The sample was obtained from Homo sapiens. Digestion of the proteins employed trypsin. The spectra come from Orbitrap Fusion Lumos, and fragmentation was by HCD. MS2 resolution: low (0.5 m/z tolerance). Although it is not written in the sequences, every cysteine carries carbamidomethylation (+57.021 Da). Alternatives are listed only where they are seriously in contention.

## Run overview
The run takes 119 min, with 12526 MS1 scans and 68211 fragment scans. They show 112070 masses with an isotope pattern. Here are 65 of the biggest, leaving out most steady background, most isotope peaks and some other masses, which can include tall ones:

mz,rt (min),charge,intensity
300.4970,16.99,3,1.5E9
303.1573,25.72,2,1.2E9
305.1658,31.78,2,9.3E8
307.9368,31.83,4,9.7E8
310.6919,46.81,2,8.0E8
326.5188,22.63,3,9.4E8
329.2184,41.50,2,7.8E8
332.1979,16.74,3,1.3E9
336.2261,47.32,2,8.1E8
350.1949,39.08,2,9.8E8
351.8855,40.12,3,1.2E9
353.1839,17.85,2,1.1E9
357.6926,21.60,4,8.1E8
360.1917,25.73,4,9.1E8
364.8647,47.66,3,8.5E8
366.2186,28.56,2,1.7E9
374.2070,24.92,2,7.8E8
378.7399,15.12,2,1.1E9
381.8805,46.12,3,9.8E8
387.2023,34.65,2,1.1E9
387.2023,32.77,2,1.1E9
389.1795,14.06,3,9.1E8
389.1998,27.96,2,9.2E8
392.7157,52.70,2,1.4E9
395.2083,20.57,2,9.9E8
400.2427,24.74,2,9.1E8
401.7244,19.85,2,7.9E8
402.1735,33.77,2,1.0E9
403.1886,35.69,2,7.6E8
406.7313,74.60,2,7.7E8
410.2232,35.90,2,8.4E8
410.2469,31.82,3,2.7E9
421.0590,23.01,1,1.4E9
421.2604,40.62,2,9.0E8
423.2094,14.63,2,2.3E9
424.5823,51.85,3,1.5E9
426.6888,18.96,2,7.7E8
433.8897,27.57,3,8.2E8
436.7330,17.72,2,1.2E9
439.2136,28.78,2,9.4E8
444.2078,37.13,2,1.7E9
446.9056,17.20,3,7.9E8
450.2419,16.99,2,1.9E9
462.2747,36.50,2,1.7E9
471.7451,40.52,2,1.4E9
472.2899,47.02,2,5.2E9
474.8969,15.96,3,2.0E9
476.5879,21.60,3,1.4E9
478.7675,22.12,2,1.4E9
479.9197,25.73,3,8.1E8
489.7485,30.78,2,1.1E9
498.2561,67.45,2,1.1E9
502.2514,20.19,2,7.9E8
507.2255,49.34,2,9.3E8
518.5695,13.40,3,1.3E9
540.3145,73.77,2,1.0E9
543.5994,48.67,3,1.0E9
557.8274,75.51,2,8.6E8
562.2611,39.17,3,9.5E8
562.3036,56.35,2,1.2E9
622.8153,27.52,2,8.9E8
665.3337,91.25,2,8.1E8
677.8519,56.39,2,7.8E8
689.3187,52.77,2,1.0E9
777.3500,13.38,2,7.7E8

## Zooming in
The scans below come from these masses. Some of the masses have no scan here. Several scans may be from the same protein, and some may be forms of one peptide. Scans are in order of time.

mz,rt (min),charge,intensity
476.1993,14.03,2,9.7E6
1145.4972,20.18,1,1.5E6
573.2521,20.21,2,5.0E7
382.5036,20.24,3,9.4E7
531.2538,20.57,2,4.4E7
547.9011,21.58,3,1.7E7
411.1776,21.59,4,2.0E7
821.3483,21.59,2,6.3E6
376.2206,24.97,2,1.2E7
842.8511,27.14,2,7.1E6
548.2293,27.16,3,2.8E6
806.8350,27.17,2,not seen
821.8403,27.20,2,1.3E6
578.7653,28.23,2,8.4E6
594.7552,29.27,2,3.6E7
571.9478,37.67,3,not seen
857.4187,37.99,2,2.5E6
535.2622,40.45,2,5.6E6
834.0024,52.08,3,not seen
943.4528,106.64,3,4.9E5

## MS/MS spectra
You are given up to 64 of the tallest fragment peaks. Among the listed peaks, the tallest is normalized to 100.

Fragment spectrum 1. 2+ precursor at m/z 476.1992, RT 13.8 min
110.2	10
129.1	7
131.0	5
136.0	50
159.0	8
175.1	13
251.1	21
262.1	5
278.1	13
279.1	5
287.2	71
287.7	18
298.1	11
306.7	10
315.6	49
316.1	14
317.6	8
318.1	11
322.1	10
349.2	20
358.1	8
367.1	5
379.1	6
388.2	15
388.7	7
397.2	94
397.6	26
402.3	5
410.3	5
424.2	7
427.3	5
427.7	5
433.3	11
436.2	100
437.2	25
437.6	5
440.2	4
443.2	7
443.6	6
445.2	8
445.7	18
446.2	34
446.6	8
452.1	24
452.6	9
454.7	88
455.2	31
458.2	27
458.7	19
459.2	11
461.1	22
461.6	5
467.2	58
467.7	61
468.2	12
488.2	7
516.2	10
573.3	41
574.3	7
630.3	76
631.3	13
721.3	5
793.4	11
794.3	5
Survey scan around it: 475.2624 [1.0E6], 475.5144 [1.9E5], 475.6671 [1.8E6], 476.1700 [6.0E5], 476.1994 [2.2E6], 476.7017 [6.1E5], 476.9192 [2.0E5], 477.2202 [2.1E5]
Plausible peptides: {"(carb)-DYGHSSSR": "85%"}
From: RNA-binding motif protein, X chromosome (RBMX, P38159) (or a close relative)
Fragment assignments: y4 (436.2); y7^2 (397.2); y6 (630.3); y5^2 (287.2); p-H2O^2 (467.7); imm(Y) (136.0); y6^2 (315.6); y5 (573.3); y4 isotope (437.2); y3 (349.2); y1 (175.1); y6 isotope (631.3); y7 (793.4); b2 (322.1); imm(H) (110.2); b4 (516.2); b1 (159.0); a4 (488.2); y5 isotope (574.3); b3 (379.1); y7 isotope (794.3); a1 (131.0); y2 (262.1)

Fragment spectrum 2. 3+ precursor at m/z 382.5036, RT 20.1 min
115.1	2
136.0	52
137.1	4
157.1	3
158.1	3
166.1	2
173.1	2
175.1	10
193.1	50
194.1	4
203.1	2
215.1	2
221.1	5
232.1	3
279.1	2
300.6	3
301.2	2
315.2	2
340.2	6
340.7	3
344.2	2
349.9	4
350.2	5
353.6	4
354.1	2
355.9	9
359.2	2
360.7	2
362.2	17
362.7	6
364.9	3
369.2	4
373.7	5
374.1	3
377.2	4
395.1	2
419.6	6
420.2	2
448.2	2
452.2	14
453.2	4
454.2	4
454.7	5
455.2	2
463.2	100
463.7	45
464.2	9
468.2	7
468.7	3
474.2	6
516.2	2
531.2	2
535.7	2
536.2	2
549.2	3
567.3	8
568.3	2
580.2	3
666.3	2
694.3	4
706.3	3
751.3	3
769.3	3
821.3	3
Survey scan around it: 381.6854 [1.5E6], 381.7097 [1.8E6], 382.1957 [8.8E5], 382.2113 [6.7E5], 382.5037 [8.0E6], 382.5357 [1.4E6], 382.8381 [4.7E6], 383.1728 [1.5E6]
Plausible peptides: {"GYSDRDGYGR": "99%"}
From: RNA-binding motif protein, X chromosome (RBMX, P38159)
Fragment assignments: y8^2 (463.2); imm(Y) (136.0); a2 (193.1); y6^2 (362.2); y4 (452.2); y1 (175.1); y5 (567.3); y7^2 (419.6); b2 (221.1); b6 (694.3); y4 isotope (453.2); y1-H2O (157.1); y2 (232.1); b7 (751.3); y2-NH3 (215.1); y3 (395.1); y5 isotope (568.3)

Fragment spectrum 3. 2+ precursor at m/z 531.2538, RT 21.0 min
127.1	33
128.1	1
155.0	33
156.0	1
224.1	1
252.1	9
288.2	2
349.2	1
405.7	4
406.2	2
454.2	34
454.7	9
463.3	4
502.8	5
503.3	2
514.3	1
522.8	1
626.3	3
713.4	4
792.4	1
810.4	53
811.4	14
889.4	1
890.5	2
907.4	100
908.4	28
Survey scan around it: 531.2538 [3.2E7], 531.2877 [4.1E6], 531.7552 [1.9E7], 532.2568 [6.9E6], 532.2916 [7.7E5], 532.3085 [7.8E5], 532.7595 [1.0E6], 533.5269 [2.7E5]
Plausible peptides: {"GPPPSYGGSSR": "99%"}
From: RNA-binding motif protein, X chromosome (RBMX, P38159) (or a close relative)
Fragment assignments: y9 (907.4); y8 (810.4); y9^2 (454.2); b2 (155.0); a2 (127.1); y9 isotope (908.4); y8 isotope (811.4); b3 (252.1); y10^2 (502.8); y5 (463.3); y8^2 (405.7); y6 (626.3); y4 (406.2); y9-H2O (889.4); a3 (224.1); y8-H2O (792.4)

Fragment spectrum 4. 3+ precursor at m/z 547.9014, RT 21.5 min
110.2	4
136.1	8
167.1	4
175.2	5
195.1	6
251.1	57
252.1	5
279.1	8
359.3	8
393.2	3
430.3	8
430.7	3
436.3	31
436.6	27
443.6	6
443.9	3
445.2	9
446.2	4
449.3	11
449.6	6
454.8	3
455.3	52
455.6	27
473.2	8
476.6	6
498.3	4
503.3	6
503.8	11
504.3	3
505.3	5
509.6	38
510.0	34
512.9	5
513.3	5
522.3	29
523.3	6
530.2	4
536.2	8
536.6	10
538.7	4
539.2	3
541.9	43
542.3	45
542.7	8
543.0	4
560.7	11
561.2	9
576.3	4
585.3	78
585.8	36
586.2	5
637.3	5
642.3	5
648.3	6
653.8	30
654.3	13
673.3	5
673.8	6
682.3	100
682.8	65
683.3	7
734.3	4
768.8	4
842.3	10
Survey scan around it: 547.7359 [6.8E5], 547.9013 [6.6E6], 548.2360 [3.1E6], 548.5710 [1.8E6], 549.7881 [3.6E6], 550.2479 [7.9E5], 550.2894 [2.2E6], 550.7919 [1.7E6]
Plausible peptides: {"DYGHSSSRDDYPSR": "99%"}
From: RNA-binding motif protein, X chromosome (RBMX, P38159) (or a close relative)
Fragment assignments: y12^2 (682.3); y10^2 (585.3); a2 (251.1); y13^3 (509.6); y11^3 (436.3); y11^2 (653.8); y4 (522.3); b10^2 (560.7); b4 (473.2); y3 (359.3); b2 (279.1); imm(Y) (136.1); b9^2 (503.3); y4 isotope (523.3); y1 (175.2); b11^2 (642.3); y5 (637.3); imm(H) (110.2); y8^2 (498.3); y7^2 (454.8)

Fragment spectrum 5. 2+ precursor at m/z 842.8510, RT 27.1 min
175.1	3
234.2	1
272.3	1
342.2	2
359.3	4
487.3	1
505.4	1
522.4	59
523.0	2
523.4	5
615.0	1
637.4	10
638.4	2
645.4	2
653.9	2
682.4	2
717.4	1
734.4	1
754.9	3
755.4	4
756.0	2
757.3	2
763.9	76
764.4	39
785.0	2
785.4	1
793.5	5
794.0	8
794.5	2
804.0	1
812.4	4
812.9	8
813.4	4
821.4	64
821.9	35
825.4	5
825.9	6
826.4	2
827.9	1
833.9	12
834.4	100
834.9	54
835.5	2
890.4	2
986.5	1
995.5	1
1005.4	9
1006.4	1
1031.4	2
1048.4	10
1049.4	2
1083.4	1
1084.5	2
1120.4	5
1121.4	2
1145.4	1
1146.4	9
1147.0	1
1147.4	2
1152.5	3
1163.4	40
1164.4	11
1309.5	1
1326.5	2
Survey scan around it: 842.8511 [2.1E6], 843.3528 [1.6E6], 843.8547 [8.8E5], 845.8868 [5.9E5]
Relative to scan 4, the neutral mass is about 43.01 Da heavier. Shared peaks include that scan's y1, y3, y4 and y5.
Plausible peptides: {"(carb)-DYGHSSSRDDYPSR": "65%"}
From: RNA-binding motif protein, X chromosome (RBMX, P38159) (or a close relative), if the peptide is right
Fragment assignments: y13^2 (763.9); y4 (522.4); b10 (1163.4); p-H2O^2 (833.9); b10 isotope (1164.4); y5 (637.4); b9 (1048.4); b10-NH3 (1146.4); y3 (359.3); y1 (175.1); y10-NH3 (1152.5); y13-H2O^2 (754.9); b9 isotope (1049.4); b11 (1326.5); y5 isotope (638.4)

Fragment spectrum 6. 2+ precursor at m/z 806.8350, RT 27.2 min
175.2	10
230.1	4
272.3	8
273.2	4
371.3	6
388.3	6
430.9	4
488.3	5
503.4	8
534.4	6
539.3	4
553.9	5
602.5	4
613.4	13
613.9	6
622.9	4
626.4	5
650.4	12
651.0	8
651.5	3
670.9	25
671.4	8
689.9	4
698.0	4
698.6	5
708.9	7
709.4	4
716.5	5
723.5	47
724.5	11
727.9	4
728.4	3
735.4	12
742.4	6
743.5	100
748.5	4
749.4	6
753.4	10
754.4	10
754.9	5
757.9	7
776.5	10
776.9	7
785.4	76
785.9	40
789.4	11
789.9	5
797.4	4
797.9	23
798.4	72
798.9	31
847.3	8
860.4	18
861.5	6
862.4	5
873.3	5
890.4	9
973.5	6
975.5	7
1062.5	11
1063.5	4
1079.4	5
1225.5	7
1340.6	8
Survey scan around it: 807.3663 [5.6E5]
Plausible peptides: {"DR(cit)DYSDHPSGGSYR": "90%"}
From: RNA-binding motif protein, X chromosome (RBMX, P38159) (or a close relative)
Fragment assignments: y7 (723.5); y12^2 (670.9); p-H2O^2 (797.9); y8 (860.4); y11^2 (613.4); b6-H2O (735.4); y10 (1062.5); y7 isotope (724.5); b6 (753.4); y1 (175.2); b7 (890.4); y12 (1340.6); y11 (1225.5); y9 (975.5); y8 isotope (861.5); b3-NH3 (371.3); b3 (388.3); y13^2 (749.4); b4-NH3 (534.4); b7-NH3 (873.3); y9^2 (488.3); y6 (626.4); y8^2 (430.9); y5 (539.3); y10 isotope (1063.5)

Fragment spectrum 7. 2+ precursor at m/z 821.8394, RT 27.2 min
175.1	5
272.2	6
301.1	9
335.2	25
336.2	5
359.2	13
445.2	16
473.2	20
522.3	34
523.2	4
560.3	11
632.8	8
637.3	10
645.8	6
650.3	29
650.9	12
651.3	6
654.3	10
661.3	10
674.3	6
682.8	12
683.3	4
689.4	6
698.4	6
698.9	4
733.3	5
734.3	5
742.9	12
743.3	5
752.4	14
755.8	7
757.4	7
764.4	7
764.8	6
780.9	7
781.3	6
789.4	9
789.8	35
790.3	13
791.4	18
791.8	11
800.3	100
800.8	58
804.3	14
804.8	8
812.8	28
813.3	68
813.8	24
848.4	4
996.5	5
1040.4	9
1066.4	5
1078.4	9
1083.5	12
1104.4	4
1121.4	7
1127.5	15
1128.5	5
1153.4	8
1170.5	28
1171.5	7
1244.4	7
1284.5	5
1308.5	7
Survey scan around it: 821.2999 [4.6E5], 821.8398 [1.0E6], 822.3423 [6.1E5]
Relative to scan 4, the neutral mass is about 0.98 Da heavier. Recurring here: scan 4's b4, y1, y3, y4 and y5.
Plausible peptides: {"DYGHSSSR(cit)DDYPSR": "90%"}
From: RNA-binding motif protein, X chromosome (RBMX, P38159) (or a close relative)
Fragment assignments: p-H2O^2 (813.3); y4 (522.3); y10 (1170.5); b4 (473.2); a4 (445.2); y6 (752.4); y3 (359.2); y9 (1083.5); b5 (560.3); y5 (637.3); y11^2 (654.3); y10-NH3 (1153.4); b10 (1121.4); y13^2 (764.4); y10 isotope (1171.5); y1 (175.1); y8 (996.5); b11 (1284.5); y9-NH3 (1066.4); y4 isotope (523.2); b10-NH3 (1104.4)

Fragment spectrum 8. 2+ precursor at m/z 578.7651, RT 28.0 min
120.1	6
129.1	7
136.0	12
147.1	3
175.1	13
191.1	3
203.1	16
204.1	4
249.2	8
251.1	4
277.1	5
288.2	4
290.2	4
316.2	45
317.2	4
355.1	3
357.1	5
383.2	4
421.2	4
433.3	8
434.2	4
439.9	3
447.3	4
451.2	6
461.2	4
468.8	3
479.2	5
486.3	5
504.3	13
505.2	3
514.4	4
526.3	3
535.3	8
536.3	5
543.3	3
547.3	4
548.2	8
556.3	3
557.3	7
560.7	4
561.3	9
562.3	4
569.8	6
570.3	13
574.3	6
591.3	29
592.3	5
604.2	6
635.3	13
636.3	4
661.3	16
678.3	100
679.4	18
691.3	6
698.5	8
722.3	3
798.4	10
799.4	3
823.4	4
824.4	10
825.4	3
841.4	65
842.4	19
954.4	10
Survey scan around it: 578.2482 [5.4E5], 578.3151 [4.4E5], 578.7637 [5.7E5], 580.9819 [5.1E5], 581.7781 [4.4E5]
Plausible peptides: {"SDLYSSGR(cit)DR": "90%"}
From: RNA-binding motif protein, X chromosome (RBMX, P38159)
Fragment assignments: y6 (678.3); y7 (841.4); b3 (316.2); y5 (591.3); y7 isotope (842.4); y6 isotope (679.4); b2 (203.1); y6-NH3 (661.3); b6-H2O (635.3); y4 (504.3); y1 or a2 (175.1); imm(Y) (136.0); y7-NH3 (824.4); y8 (954.4); y9^2 (535.3); b5-H2O (548.2); p-H2O^2 (569.8); y5-NH3 (574.3); a4 (451.2); y4-H2O (486.3); b4 (479.2); y5 isotope (592.3); b6-H2O isotope (636.3); y7-H2O (823.4); y3 (447.3); y2 (290.2); b4-H2O (461.2); y7^2 (421.2); a3 (288.2); y4 isotope (505.2); y7-NH3 isotope (825.4)

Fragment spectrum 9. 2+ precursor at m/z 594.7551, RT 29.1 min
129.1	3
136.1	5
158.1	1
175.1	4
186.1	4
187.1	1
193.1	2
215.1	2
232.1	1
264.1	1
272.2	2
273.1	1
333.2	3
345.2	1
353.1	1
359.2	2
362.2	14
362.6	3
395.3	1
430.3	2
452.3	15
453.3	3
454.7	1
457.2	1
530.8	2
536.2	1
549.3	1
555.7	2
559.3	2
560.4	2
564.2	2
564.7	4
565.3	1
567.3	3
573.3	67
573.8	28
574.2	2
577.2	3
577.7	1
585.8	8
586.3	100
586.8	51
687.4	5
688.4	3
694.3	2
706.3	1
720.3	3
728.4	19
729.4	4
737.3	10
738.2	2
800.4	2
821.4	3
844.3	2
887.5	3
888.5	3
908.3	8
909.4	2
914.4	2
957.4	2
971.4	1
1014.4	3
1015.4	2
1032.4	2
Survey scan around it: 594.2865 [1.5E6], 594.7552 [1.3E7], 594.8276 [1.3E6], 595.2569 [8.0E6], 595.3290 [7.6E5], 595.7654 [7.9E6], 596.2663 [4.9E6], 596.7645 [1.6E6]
Compared with scan 2, this peptide measures about 43.01 Da heavier. Shared peaks include scan 2's y1, y2, y4, y5 and y6^2. Shifted by that mass: that scan's b6 to 737.3.
Plausible peptides: {"(carb)-GYSDRDGYGR": "85%"}
From: RNA-binding motif protein, X chromosome (RBMX, P38159)
Fragment assignments: y4 (452.3); y6^2 (362.2); b6 (737.3); y8-NH3 (908.3); p-H2O^2 (585.8); imm(Y) (136.1); y1 (175.1); b3-H2O (333.2); y5 (567.3); y7-NH3 (821.4); b9 (1014.4); b6-NH3 (720.3); y4 isotope (453.3); b8 (957.4); y8-NH3 isotope (909.4); y2-NH3 (215.1); b6 isotope (738.2); b9 isotope (1015.4); y2 (232.1)

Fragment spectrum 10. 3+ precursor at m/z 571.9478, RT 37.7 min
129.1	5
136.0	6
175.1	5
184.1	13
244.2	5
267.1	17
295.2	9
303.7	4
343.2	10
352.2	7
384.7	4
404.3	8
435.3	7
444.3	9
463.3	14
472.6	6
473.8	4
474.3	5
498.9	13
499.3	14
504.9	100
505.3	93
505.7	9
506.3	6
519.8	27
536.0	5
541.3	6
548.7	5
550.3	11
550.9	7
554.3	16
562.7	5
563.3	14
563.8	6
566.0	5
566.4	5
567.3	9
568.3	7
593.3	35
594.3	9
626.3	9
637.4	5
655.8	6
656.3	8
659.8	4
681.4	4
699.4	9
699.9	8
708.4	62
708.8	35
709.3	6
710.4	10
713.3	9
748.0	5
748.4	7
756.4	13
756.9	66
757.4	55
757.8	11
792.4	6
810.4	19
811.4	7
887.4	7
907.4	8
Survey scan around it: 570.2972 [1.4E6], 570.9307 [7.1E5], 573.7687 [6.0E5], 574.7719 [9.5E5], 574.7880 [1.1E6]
Compared with scan 3, this peptide measures about 652.33 Da heavier. The peaks in common include that scan's y5, y6, y8 and y9.
Plausible peptides: {"(carb)-SAPPTRGPPPSYGGSSR": "85%"}
From: RNA-binding motif protein, X chromosome (RBMX, P38159)
Fragment assignments: y15^3 (504.9); y15^2 (756.9); y14^2 (708.4); y8 (810.4); y5 (463.3); b2-H2O (184.1); b7 (710.4); y7 (713.3); y14-H2O^2 (699.4); y6 (626.3); y9 (907.4); b8^2 (404.3); y8 isotope (811.4); imm(Y) (136.0); y2-H2O (244.2); y13^2 (659.8)

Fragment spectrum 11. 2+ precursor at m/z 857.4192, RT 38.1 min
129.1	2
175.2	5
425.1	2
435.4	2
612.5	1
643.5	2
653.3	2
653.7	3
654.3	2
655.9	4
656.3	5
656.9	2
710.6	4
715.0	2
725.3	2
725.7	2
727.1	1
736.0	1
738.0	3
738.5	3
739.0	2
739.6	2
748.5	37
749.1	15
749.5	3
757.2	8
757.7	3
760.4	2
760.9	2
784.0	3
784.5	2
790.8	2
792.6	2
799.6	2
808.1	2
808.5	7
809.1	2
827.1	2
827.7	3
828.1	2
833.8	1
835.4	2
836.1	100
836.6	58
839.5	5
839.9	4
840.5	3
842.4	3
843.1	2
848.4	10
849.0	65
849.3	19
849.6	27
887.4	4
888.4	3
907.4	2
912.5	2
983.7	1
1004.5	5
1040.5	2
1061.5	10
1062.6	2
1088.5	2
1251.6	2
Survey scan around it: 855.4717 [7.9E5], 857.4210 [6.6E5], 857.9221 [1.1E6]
Plausible peptides: {"(carb)-SAPPTRGPPPSYGGSSR": "75%"}
From: RNA-binding motif protein, X chromosome (RBMX, P38159), if the peptide is right
Fragment assignments: p-NH3^2 (849.3); p-H2O^2 (848.4); y11 (1061.5); y15^2 (757.2); y10 (1004.5); y1 (175.2); b9-NH3 (887.4); b7 (710.6); b9-NH3 isotope (888.4); y11 isotope (1062.6); b6 (653.3); b12 (1251.6)

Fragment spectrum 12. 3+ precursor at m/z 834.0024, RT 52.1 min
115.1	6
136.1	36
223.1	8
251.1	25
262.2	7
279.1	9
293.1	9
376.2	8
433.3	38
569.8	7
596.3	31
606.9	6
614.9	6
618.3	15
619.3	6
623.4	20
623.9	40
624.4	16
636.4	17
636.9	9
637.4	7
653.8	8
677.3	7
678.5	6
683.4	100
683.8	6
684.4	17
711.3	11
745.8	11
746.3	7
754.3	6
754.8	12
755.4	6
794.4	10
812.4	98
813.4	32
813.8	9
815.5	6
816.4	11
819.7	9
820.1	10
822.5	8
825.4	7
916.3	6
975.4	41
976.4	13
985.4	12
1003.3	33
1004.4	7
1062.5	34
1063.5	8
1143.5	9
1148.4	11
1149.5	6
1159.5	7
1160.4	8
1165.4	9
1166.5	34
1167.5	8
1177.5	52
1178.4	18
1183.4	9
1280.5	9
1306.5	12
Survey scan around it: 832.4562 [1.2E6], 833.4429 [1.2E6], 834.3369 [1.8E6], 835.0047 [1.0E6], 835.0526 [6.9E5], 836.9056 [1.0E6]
Plausible peptides: {"DYSDHPSGGSYR(cit)DSYESYGNSR": "99%"}
From: RNA-binding motif protein, X chromosome (RBMX, P38159) (or a close relative)
Fragment assignments: y6 (683.4); y7 (812.4); y10 (1177.5); y8 (975.4); y4 (433.3); imm(Y) (136.1); y9 (1062.5); b11 (1166.5); b10 (1003.3); y7 isotope (813.4); y5 (596.3); a2 (251.1); y10 isotope (1178.4); b5 (618.3); y8 isotope (976.4); b10-H2O (985.4); b12-NH3 (1306.5); b11-H2O (1148.4); y7-H2O (794.4); b2 (279.1); b11 isotope (1167.5); y3 (376.2); y10-NH3 (1160.4); y9 isotope (1063.5); y10-H2O (1159.5); b10 isotope (1004.4); y2 (262.2); b14-H2O^2 (754.3); b9 (916.3); b11-H2O isotope (1149.5); b5 isotope (619.3)

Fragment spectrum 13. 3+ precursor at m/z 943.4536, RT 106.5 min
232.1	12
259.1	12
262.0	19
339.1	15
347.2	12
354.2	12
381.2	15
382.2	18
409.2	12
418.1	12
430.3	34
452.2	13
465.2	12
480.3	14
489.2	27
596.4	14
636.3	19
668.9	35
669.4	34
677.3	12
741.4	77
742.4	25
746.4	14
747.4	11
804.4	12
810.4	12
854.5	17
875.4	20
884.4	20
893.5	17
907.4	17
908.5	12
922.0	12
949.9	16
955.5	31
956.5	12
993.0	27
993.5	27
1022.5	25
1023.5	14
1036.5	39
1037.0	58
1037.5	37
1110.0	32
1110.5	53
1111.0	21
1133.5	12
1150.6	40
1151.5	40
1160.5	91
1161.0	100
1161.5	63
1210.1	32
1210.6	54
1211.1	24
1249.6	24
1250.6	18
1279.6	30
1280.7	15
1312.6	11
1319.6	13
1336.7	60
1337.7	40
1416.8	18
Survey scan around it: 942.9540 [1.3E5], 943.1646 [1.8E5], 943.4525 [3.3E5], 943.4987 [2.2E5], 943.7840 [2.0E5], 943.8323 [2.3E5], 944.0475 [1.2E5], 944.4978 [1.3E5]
Plausible peptides: unidentified

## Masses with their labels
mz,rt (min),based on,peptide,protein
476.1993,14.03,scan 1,(carb)-DYGHSSSR,RBMX (or a close relative)
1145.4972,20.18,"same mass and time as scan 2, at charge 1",GYSDRDGYGR,RBMX
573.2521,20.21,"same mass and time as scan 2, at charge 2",GYSDRDGYGR,RBMX
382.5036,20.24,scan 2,GYSDRDGYGR,RBMX
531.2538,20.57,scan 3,GPPPSYGGSSR,RBMX (or a close relative)
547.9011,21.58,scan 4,DYGHSSSRDDYPSR,RBMX (or a close relative)
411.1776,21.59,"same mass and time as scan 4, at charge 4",DYGHSSSRDDYPSR,RBMX (or a close relative)
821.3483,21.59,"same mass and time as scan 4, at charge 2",DYGHSSSRDDYPSR,RBMX (or a close relative)
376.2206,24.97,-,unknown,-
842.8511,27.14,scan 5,(carb)-DYGHSSSRDDYPSR (uncertain),"RBMX (or a close relative), if the peptide is right"
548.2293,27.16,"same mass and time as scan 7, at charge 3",DYGHSSSR(cit)DDYPSR,RBMX (or a close relative)
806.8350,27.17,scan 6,DR(cit)DYSDHPSGGSYR,RBMX (or a close relative)
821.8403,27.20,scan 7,DYGHSSSR(cit)DDYPSR,RBMX (or a close relative)
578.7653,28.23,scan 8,SDLYSSGR(cit)DR,RBMX
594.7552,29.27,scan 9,(carb)-GYSDRDGYGR,RBMX
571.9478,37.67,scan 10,(carb)-SAPPTRGPPPSYGGSSR,RBMX
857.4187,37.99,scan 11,(carb)-SAPPTRGPPPSYGGSSR (uncertain),"RBMX, if the peptide is right"
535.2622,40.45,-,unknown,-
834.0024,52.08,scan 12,DYSDHPSGGSYR(cit)DSYESYGNSR,RBMX (or a close relative)
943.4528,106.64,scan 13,unknown,-

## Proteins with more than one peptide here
- Scans 1, 2, 3, 4, 6, 7, 8, 9, 10 and 12: 8 peptides of RNA-binding motif protein, X chromosome (RBMX, P38159). These scans cover residues 245-309 and 332-341 of its 391 residues. 5 of the peptides could also come from a close relative. Scans 5 and 11 may belong here too.